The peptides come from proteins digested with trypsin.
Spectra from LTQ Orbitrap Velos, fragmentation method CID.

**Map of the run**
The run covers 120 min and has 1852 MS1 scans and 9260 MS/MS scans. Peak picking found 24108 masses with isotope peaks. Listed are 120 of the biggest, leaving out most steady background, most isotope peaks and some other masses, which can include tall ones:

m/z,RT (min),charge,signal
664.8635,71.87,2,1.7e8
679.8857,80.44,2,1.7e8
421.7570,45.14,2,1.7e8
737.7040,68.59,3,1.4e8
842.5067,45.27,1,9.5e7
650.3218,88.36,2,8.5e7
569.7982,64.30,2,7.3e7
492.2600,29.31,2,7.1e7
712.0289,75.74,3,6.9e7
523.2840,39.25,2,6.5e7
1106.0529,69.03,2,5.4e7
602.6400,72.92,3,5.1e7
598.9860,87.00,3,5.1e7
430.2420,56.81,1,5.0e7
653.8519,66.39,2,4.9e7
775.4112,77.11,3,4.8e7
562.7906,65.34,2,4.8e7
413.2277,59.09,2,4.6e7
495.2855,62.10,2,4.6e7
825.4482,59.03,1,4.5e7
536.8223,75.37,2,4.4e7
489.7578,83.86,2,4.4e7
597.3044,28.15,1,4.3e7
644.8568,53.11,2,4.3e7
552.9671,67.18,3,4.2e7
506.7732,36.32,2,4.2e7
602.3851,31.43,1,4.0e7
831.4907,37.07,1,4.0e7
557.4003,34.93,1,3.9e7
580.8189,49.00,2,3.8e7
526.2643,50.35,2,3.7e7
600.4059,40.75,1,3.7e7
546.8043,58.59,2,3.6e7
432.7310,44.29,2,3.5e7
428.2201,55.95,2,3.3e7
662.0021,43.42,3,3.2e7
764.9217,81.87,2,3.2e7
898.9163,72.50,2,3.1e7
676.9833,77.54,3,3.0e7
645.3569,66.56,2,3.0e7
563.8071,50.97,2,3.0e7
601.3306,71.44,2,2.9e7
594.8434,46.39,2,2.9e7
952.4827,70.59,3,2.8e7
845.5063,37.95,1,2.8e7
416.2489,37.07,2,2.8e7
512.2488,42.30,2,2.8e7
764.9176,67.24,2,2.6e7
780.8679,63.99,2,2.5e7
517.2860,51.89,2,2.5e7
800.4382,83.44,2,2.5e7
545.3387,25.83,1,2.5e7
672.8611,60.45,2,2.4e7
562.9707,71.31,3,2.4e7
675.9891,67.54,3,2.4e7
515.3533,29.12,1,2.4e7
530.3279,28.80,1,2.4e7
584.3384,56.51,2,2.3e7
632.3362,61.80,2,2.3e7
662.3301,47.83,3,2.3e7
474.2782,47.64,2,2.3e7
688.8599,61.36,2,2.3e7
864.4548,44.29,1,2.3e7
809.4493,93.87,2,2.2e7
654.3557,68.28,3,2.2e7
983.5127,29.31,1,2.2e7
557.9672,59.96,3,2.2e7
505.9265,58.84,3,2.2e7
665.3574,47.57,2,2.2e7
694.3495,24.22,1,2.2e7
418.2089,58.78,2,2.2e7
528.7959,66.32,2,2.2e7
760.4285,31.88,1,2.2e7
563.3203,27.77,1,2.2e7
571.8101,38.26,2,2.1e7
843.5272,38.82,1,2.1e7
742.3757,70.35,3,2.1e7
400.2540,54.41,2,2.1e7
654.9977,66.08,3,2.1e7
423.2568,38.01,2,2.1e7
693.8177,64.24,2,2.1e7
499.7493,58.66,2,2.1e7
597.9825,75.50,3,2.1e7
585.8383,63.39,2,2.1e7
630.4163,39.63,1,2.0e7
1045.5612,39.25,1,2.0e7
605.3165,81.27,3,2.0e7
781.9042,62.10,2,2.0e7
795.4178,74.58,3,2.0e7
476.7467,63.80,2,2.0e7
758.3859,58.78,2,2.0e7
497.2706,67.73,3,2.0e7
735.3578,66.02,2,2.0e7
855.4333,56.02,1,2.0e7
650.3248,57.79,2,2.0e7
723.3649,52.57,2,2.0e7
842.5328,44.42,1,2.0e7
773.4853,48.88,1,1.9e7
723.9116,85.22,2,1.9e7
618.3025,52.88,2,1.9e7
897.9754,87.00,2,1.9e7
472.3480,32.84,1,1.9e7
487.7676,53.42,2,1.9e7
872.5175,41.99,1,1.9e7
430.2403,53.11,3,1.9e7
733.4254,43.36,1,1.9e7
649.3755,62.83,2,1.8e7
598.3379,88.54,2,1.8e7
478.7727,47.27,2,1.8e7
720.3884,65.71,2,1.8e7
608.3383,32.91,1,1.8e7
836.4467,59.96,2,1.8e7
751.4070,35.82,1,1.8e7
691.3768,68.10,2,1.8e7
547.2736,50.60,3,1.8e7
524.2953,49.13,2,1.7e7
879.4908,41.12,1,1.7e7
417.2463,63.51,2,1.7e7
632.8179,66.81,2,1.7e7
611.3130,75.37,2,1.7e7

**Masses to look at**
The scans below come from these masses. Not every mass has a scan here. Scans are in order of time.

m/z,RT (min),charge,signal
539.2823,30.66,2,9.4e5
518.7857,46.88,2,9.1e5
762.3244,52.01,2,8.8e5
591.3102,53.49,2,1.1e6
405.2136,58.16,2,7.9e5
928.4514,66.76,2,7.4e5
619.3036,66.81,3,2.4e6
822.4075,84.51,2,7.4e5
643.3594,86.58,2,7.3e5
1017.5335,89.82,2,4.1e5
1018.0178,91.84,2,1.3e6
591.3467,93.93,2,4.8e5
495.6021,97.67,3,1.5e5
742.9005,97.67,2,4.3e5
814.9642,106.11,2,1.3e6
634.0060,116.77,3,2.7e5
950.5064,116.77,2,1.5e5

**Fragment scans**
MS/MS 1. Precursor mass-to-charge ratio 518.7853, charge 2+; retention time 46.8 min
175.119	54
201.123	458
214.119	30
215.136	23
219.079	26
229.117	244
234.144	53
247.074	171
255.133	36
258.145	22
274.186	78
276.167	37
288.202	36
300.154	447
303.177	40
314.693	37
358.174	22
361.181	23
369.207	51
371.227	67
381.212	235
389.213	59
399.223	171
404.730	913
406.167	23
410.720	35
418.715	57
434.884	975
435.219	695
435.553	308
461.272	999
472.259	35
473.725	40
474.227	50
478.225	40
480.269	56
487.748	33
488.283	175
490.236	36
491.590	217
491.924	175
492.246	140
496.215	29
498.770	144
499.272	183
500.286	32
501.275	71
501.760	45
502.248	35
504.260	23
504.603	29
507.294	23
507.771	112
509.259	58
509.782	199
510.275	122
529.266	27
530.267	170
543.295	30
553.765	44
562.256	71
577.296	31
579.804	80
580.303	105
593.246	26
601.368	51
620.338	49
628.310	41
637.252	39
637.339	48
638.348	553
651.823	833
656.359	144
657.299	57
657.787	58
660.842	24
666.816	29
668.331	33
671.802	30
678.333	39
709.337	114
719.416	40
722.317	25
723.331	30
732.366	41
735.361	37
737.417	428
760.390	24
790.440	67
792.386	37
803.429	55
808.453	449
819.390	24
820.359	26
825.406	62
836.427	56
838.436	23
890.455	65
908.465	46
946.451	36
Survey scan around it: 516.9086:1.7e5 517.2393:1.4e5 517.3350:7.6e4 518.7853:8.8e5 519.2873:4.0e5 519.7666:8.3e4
Ion assignments:
201.123	a2
229.117	b2
234.144	y2
258.145	int. KE
300.154	b3
371.227	a4
381.212	y3
399.223	b4
404.730	y7²⁺
461.272	y8²⁺
492.246	y4-H2O
509.782	precursor-H2O²⁺
510.275	precursor-NH3²⁺
620.338	y5-H2O
638.348	y5
656.359	b6
737.417	y6
790.440	y7-H2O
803.429	b7
808.453	y7
890.455	b8
Leading candidate: DLAVKEFSK - 0.99

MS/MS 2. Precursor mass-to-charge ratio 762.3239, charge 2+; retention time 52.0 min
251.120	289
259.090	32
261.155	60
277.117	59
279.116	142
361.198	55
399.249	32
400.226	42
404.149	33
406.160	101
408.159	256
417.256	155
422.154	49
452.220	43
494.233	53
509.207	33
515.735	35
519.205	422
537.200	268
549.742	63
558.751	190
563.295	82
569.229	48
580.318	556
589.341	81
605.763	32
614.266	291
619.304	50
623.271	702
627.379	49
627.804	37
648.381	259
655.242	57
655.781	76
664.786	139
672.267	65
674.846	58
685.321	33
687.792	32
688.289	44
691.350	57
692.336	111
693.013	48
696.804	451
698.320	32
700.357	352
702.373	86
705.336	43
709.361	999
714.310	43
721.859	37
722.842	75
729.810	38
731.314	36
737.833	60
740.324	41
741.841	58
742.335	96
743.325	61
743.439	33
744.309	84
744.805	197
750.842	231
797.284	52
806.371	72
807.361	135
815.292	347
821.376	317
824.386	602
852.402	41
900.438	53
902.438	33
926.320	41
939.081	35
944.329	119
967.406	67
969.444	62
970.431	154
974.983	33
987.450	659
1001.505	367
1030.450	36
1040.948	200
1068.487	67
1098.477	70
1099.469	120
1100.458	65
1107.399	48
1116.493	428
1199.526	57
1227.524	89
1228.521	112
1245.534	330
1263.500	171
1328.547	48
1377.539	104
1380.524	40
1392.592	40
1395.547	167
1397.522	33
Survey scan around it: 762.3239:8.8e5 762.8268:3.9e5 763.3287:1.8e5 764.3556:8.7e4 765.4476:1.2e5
Ion assignments:
251.120	a2
259.090	int. EE
261.155	y2
277.117	int. FE
279.116	b2
400.226	y3-NH3
406.160	int. FEE
408.159	b3
417.256	y3
422.154	int. EEY
494.233	y7²⁺
509.207	a4
537.200	b4
549.742	y8-H2O²⁺
558.751	y8²⁺
563.295	y4-NH3
580.318	y4
614.266	y9-H2O²⁺
623.271	y9²⁺
688.289	y10-NH3²⁺
691.350	y5-H2O
692.336	y5-NH3
696.804	y10²⁺
709.361	y5
797.284	b6-H2O
806.371	y6-H2O
807.361	y6-NH3
815.292	b6
824.386	y6
926.320	b7-H2O
944.329	b7
969.444	y7-H2O
970.431	y7-NH3
987.450	y7
1098.477	y8-H2O
1099.469	y8-NH3
1107.399	b8
1116.493	y8
1227.524	y9-H2O
1228.521	y9-H2O+i
1245.534	y9
1263.500	b9
1377.539	b10
1392.592	y10
Leading candidate: MFEEYDEYRNK - 0.99

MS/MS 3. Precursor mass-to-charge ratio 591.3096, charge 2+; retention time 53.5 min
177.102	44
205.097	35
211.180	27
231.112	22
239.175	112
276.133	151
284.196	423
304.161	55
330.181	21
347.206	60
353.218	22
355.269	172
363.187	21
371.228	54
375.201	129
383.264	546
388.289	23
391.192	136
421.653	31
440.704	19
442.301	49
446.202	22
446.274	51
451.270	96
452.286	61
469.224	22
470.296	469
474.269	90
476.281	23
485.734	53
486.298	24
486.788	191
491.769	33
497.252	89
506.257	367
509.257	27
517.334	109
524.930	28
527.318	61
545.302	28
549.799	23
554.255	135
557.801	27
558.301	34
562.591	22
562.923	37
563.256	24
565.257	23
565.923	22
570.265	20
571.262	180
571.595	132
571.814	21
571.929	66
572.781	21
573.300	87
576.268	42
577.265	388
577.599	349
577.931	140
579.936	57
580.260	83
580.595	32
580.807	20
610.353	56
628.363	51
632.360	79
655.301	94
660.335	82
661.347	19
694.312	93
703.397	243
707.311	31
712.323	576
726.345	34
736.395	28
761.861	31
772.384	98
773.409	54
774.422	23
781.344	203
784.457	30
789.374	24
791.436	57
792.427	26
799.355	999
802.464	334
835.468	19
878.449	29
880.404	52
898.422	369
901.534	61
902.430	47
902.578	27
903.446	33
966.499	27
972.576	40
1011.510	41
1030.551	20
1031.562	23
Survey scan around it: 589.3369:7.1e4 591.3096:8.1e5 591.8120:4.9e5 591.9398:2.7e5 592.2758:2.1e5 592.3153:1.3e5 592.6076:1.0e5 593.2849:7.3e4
Ion assignments:
284.196	b3
304.161	y2
355.269	a4
383.264	b4
391.192	y3
442.301	a5
452.286	b5-H2O
470.296	b5
497.252	y9-H2O²⁺
506.257	y9²⁺
527.318	b6
554.255	y4
610.353	b7-H2O
628.363	b7
655.301	y5
694.312	y6-H2O
712.323	y6
773.409	b8-H2O
781.344	y7-H2O
799.355	y7
880.404	y8-H2O
898.422	y8
1011.510	y9
Leading candidate: GLLVSGTYSER - 0.99

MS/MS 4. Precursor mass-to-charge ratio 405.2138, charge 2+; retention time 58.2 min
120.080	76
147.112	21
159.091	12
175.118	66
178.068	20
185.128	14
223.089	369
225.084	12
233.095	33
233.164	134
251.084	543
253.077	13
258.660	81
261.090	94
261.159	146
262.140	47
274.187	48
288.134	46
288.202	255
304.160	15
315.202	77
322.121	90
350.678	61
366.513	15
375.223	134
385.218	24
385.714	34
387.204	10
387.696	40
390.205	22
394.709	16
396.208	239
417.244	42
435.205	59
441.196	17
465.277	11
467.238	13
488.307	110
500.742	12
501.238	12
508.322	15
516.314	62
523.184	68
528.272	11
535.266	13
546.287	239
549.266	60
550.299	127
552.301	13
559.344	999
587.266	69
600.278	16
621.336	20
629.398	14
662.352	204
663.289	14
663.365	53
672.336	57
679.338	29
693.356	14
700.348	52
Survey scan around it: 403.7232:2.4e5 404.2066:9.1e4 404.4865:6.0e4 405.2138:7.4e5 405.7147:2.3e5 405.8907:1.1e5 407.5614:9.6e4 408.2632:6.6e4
Ion assignments:
120.080	F immonium
147.112	y1
185.128	int. AL
223.089	a2
251.084	b2
262.140	y2
322.121	b3
375.223	y3
396.208	precursor-H2O²⁺
435.205	b4
488.307	y4
559.344	y5
662.352	y6
Leading candidate: FCALLDK - 0.99

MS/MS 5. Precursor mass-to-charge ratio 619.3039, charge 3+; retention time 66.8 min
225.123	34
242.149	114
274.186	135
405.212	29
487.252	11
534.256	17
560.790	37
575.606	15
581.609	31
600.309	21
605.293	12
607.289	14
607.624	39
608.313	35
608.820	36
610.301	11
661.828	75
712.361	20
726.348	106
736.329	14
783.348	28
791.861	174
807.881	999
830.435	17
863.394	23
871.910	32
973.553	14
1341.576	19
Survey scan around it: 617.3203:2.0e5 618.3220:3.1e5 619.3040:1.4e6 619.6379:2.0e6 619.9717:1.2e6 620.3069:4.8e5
Ion assignments:
225.123	b2-NH3
242.149	b2
274.186	y2
405.212	b3
487.252	y9²⁺
534.256	b4
560.790	y10²⁺
581.609	y15³⁺
605.293	b5
661.828	y12²⁺
726.348	y13²⁺
736.329	b6
783.348	b14-NH3²⁺
791.861	b14²⁺
807.881	y14²⁺
863.394	y15-NH3²⁺
871.910	y15²⁺
Leading candidate: IQYEAMFNDGLGKDVR - 0.99

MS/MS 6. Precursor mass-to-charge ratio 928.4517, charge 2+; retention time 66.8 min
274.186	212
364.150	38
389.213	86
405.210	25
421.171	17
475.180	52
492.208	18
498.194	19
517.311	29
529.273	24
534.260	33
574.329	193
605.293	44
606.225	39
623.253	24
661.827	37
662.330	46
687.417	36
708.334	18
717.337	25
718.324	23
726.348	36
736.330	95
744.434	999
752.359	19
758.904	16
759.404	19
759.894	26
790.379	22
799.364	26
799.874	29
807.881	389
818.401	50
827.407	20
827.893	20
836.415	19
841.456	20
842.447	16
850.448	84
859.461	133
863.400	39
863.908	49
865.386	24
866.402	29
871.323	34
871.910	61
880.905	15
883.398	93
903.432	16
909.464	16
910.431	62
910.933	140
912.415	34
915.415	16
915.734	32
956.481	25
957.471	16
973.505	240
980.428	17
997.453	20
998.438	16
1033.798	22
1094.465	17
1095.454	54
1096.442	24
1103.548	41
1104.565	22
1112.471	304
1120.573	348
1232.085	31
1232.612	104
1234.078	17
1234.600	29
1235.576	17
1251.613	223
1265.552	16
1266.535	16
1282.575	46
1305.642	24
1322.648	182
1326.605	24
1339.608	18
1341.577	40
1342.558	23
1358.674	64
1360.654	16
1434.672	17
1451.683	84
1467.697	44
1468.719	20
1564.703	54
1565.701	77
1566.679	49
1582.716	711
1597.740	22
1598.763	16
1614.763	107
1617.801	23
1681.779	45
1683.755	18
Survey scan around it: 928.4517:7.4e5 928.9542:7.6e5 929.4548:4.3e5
Same neutral mass as scan 5, at another charge and at about the same time. Recurring here: that scan's b4, b5, b6, y2, y12²⁺, y13²⁺, y14²⁺ and y15²⁺.
Ion assignments:
274.186	y2
364.150	int. YEA
389.213	y3
405.210	b3
421.171	int. QYE
492.208	int. QYEA
517.311	y4
534.260	b4
574.329	y5
605.293	b5
661.827	y12²⁺
662.330	y12²⁺+i
687.417	y6
708.334	a6
717.337	y13-H2O²⁺
718.324	b6-H2O
726.348	y13²⁺
736.330	b6
744.434	y7
799.364	y14-NH3²⁺
807.881	y14²⁺
841.456	y8-H2O
859.461	y8
863.400	y15-NH3²⁺
863.908	y15-NH3²⁺+i
865.386	b7-H2O
871.910	y15²⁺
883.398	b7
956.481	y9-NH3
973.505	y9
1094.465	b9-H2O
1103.548	y10-NH3
1112.471	b9
1120.573	y10
1251.613	y11
1265.552	b11-NH3
1282.575	b11
1322.648	y12
1339.608	b12
1434.672	y13-NH3
1451.683	y13
1467.697	b13
1564.703	b14-H2O
1565.701	b14-NH3
1582.716	b14
1597.740	y14-NH3
1614.763	y14
1681.779	b15
Leading candidate: IQYEAMFNDGLGKDVR - 0.99

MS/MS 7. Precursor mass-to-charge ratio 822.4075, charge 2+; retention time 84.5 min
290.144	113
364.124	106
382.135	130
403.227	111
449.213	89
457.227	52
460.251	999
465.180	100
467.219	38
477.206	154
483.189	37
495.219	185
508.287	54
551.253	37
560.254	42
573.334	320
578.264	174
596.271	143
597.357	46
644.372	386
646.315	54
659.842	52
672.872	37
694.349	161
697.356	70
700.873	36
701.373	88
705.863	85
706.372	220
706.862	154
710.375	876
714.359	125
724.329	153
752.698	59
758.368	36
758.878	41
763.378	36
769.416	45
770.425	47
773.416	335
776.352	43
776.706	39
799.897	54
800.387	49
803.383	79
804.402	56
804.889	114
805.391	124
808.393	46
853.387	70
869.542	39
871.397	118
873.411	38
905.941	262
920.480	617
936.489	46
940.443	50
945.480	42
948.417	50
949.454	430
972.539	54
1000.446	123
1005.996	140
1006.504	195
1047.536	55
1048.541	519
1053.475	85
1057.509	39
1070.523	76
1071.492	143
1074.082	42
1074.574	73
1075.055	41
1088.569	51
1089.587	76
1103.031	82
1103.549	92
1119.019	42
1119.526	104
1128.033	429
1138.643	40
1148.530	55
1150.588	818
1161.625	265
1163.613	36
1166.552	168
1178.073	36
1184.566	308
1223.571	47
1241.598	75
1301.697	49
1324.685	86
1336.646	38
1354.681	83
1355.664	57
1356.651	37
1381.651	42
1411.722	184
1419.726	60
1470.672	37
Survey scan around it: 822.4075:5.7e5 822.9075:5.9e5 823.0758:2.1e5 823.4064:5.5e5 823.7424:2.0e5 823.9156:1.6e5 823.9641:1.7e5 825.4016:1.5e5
Ion assignments:
290.144	y2
403.227	y3
460.251	y4
465.180	b4-H2O
483.189	b4
573.334	y5
578.264	b5-H2O
596.271	b5
644.372	y6
697.356	y12-H2O²⁺
706.372	y12²⁺
724.329	b6
763.378	y13-NH3²⁺
773.416	y7
853.387	b7-H2O
871.397	b7
920.480	y8
1000.446	b8
1048.541	y9
1053.475	b9-H2O
1071.492	b9
1161.625	y10
1166.552	b10-H2O
1184.566	b10
1223.571	b11-H2O
1241.598	b11
1324.685	y11
1336.646	b12-H2O
1354.681	b12
1411.722	y12
Leading candidate: TMSYLQFEALGLDR - 0.99

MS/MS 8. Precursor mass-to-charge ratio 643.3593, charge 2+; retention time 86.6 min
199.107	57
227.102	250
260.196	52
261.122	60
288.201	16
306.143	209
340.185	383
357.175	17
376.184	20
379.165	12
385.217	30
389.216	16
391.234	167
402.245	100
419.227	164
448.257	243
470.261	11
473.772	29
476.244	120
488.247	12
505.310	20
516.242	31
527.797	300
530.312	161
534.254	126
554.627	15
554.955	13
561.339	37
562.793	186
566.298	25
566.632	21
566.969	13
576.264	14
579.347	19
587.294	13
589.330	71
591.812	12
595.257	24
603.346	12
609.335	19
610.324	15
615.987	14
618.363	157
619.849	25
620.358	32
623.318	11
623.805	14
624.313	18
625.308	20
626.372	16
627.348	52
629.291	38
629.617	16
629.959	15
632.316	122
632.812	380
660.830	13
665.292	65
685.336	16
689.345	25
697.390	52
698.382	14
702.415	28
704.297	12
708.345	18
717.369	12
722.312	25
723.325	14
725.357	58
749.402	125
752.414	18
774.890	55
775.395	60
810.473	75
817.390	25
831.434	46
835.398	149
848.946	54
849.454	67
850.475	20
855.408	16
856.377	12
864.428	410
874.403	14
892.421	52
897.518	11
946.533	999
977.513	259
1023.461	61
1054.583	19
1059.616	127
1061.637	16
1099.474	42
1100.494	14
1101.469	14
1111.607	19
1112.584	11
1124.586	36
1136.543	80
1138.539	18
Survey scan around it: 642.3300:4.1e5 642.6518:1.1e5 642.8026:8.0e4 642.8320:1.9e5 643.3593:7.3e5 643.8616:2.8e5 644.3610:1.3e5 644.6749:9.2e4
Ion assignments:
199.107	a2
227.102	b2
340.185	b3
389.216	y3
419.227	b4-H2O
473.772	y8²⁺
476.244	y4
530.312	y9²⁺
566.298	b5-H2O
589.330	y5
697.390	b6
702.415	y6
810.473	b7
946.533	y8
1059.616	y9
1111.607	b10
Leading candidate: PEIPFLISVDR - 0.99

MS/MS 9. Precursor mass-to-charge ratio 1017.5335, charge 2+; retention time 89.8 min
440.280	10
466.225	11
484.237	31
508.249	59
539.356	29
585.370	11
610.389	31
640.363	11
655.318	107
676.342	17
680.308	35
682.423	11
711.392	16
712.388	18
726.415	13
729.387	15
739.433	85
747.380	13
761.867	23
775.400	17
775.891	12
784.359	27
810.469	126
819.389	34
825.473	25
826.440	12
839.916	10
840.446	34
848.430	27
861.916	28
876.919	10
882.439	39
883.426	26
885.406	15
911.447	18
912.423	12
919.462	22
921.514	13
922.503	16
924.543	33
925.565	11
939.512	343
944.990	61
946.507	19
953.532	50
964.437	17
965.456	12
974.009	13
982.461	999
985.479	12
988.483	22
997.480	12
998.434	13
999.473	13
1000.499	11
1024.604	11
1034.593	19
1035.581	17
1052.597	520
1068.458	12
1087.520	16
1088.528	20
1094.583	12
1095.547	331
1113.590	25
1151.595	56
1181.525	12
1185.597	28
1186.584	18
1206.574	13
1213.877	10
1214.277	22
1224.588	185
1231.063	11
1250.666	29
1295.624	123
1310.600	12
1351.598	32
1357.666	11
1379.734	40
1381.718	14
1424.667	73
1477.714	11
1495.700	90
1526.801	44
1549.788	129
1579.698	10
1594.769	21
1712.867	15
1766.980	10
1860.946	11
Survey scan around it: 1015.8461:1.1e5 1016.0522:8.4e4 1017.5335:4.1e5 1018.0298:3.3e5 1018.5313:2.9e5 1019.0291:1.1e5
Ion assignments:
440.280	b4
508.249	y4
539.356	b5
610.389	b6
655.318	y5
739.433	b7
784.359	y6
810.469	b8
861.916	y15²⁺
885.406	y7
911.447	y16²⁺
939.512	b9
982.461	y8
1024.604	a10
1034.593	b10-H2O
1052.597	b10
1095.547	y9
1206.574	y10-H2O
1224.588	y10
1295.624	y11
1379.734	b13
1424.667	y12
1495.700	y13
1526.801	b14
1594.769	y14
1712.867	b16
Leading candidate: LVVQVAEAELPTEFGEFR - 0.90

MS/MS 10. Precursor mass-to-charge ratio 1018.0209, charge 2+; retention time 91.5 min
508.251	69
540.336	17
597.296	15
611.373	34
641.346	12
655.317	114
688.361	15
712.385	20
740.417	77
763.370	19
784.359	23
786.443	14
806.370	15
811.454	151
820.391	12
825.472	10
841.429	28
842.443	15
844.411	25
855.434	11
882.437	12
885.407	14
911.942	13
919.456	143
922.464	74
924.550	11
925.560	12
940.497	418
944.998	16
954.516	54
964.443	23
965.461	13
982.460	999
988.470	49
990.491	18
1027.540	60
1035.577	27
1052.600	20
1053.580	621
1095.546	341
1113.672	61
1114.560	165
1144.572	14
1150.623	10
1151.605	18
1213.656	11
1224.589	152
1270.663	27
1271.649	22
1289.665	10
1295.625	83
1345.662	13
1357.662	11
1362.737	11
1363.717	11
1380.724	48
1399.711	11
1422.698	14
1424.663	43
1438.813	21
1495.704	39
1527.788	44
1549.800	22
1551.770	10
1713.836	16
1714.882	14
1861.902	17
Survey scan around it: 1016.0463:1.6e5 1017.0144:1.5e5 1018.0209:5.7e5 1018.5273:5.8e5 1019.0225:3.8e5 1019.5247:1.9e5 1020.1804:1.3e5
Against scan 9, the neutral mass is about 0.97 Da heavier. The peaks in common include that scan's y6, y7, y8, y9, y10, y11, y12 and y13. Moved by the same mass: that scan's b5 to 540.336, b6 to 611.373, b7 to 740.417, b8 to 811.454, b9 to 940.497.
Ion assignments:
508.251	y4
540.336	b5
611.373	b6
655.317	y5
740.417	b7
784.359	y6
811.454	b8
885.407	y7
911.942	y16²⁺
940.497	b9
964.443	y8-H2O
982.460	y8
1035.577	b10-H2O
1053.580	b10
1095.546	y9
1150.623	b11
1224.589	y10
1295.625	y11
1380.724	b13
1424.663	y12
1495.704	y13
1527.788	b14
1713.836	b16
Leading candidate: LVVQ[+0.9840]VAEAELPTEFGEFR - 0.95

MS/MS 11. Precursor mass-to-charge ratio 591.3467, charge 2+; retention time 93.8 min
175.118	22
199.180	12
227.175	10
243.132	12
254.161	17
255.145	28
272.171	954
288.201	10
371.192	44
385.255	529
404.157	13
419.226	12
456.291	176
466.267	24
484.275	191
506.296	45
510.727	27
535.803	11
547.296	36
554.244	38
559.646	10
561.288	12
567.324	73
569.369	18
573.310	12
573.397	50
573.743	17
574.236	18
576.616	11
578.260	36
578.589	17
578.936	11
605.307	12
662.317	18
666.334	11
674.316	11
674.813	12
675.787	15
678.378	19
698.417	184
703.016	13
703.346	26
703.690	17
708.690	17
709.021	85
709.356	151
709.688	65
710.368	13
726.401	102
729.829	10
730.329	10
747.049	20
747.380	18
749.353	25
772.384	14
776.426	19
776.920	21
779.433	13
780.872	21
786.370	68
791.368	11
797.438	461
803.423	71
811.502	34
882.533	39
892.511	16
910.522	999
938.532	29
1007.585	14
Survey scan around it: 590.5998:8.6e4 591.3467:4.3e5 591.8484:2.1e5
Ion assignments:
175.118	y1
199.180	int. IL-CO
227.175	int. IL
243.132	int. IQ[+0.9840]
254.161	y2-H2O
255.145	y2-NH3
272.171	y2
371.192	b4
385.255	y3
456.291	y4
466.267	b5-H2O
484.275	b5
506.296	y9²⁺
698.417	y6
726.401	b7
779.433	b8-H2O
797.438	b8
811.502	y7
882.533	y8
892.511	b9-H2O
910.522	b9
Leading candidate: GIQ[+0.9840]AILQ[+0.9840]AIPR - 0.99

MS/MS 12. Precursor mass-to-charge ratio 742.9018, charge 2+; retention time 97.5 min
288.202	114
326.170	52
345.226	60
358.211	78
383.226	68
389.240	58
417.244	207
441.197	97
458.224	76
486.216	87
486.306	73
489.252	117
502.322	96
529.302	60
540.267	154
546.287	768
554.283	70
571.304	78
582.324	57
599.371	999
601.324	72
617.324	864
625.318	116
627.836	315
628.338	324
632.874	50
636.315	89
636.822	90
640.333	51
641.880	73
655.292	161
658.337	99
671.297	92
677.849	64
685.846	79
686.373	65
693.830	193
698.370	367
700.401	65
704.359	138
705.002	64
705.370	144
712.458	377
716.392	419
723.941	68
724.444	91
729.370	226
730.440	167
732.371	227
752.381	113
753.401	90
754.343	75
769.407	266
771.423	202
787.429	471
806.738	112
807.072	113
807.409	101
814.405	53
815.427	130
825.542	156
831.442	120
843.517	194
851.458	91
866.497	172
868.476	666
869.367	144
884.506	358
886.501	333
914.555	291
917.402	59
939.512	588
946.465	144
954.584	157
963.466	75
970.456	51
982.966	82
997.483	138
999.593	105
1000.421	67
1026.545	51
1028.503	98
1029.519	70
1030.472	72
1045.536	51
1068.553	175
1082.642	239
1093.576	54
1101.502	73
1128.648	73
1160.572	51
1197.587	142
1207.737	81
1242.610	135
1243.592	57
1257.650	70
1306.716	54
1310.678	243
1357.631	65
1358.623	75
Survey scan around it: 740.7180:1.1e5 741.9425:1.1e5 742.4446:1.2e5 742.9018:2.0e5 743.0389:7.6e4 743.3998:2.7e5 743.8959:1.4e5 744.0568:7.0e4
Ion assignments:
288.202	y2
417.244	y3
458.224	a4
486.216	b4
546.287	y4
617.324	y5
698.370	b6
716.392	y6
752.381	b7-NH3
769.407	b7
787.429	y7
868.476	b8
886.501	y8
939.512	b9
1068.553	b10
1197.587	b11
1310.678	b12
Leading candidate: NLEEIVAVAEEIR - 0.99

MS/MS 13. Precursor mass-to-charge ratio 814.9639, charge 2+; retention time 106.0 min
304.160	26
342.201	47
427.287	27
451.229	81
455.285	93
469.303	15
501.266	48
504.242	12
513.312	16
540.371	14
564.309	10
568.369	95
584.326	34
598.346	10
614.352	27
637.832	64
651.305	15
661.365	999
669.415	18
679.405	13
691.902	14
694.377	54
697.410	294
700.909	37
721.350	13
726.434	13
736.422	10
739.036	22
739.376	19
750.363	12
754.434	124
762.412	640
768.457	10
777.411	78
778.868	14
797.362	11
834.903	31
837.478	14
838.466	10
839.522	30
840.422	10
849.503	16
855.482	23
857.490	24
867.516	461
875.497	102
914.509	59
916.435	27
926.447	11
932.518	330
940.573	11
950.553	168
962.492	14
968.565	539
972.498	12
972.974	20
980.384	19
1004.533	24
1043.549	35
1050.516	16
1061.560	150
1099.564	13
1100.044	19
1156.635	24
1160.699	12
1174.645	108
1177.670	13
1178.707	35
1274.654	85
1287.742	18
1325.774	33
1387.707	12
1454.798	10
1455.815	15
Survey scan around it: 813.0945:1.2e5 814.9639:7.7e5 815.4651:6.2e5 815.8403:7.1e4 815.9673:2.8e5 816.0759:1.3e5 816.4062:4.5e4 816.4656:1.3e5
Ion assignments:
304.160	y2
342.201	b3
427.287	a4
451.229	y3
455.285	b4
469.303	int. ELIL
540.371	a5
564.309	y4
568.369	b5
661.365	y5
669.415	a6
679.405	b6-H2O
691.902	y12-H2O²⁺
697.410	b6
700.909	y12²⁺
726.434	a7
736.422	b7-H2O
754.434	b7
762.412	y6
839.522	a8
849.503	b8-H2O
857.490	y7-H2O
867.516	b8
875.497	y7
914.509	y8-H2O
932.518	y8
940.573	a9
950.553	b9-H2O
968.565	b9
1043.549	y9-H2O
1061.560	y9
1156.635	y10-H2O
1160.699	b11-H2O
1174.645	y10
1178.707	b11
1325.774	b12
1454.798	b13
Leading candidate: VELILEGLTPLFER - 0.99

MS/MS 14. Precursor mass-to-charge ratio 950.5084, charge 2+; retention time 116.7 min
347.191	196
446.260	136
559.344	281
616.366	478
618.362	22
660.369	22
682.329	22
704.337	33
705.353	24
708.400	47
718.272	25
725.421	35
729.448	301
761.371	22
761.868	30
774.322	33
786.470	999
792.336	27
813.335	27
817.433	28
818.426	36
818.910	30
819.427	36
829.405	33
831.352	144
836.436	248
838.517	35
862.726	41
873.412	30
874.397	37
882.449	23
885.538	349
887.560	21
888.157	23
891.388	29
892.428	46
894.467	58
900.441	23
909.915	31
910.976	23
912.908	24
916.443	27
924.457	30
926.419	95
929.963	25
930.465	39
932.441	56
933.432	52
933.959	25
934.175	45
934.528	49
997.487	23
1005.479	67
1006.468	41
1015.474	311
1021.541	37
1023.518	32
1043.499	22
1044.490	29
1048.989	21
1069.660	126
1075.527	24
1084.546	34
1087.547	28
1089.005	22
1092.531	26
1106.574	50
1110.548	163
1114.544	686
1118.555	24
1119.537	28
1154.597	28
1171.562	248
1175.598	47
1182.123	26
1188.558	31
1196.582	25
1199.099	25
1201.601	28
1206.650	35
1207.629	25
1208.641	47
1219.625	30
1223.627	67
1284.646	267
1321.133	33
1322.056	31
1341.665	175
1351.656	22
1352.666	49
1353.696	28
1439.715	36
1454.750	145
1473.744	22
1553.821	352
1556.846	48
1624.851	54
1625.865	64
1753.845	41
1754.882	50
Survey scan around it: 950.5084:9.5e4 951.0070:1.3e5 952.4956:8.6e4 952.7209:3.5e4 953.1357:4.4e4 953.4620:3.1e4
Ion assignments:
347.191	y3
446.260	y4
559.344	y5
616.366	y6
718.272	b7
729.448	y7
786.470	y8
813.335	b8-H2O
831.352	b8
885.538	y9
926.419	b9-H2O
1015.474	b10
1069.660	y11
1114.544	b11
1171.562	b12
1284.646	b13
1341.665	b14
1454.750	b15
1553.821	b16
1624.851	b17
1625.865	b17+i
Leading candidate: AAEEMADLLAVGLGLVAEK - 0.99

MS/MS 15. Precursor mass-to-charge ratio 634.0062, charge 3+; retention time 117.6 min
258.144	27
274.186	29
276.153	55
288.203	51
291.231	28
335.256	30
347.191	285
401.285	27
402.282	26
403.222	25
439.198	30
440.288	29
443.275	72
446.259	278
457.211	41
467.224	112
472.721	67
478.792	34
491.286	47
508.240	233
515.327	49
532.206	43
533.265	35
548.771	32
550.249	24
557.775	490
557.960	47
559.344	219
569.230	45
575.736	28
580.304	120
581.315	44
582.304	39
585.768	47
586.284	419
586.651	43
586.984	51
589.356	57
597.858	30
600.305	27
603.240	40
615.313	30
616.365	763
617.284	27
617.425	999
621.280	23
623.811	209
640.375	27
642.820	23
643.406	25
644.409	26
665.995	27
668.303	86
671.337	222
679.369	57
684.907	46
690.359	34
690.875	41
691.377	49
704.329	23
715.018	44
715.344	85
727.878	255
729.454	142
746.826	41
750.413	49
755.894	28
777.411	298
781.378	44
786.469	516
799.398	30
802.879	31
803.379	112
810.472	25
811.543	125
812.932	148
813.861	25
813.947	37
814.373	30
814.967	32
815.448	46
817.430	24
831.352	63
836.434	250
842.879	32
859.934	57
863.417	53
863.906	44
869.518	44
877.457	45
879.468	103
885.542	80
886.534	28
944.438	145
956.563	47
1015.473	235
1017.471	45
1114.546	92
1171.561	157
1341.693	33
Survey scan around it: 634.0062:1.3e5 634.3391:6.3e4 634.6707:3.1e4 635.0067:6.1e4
The same neutral mass as scan 14, in a different charge state. The peaks in common include that scan's b12, y3, y4, y5, y6, y7, y8 and y9.
Ion assignments:
258.144	y2-H2O
276.153	y2
347.191	y3
443.275	y9²⁺
446.259	y4
478.792	y10²⁺
532.206	b5
559.344	y5
586.651	y17³⁺
586.984	y17³⁺+i
603.240	b6
616.365	y6
684.907	y14²⁺
729.454	y7
786.469	y8
831.352	b8
879.468	y17²⁺
885.542	y9
944.438	b9
1015.473	b10
1114.546	b11
1171.561	b12
Leading candidate: AAEEMADLLAVGLGLVAEK - 0.99

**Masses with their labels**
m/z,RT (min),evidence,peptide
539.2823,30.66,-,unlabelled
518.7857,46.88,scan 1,DLAVKEFSK
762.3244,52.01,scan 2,MFEEYDEYRNK
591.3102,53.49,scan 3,GLLVSGTYSER
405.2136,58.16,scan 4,FCALLDK
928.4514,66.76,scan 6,IQYEAMFNDGLGKDVR
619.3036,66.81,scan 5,IQYEAMFNDGLGKDVR
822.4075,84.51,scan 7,TMSYLQFEALGLDR
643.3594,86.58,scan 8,PEIPFLISVDR
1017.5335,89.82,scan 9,LVVQVAEAELPTEFGEFR
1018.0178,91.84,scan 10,LVVQ[+0.9840]VAEAELPTEFGEFR
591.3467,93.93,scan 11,GIQ[+0.9840]AILQ[+0.9840]AIPR
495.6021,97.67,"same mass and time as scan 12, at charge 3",NLEEIVAVAEEIR
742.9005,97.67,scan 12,NLEEIVAVAEEIR
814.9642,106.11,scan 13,VELILEGLTPLFER
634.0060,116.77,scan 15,AAEEMADLLAVGLGLVAEK
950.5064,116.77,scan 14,AAEEMADLLAVGLGLVAEK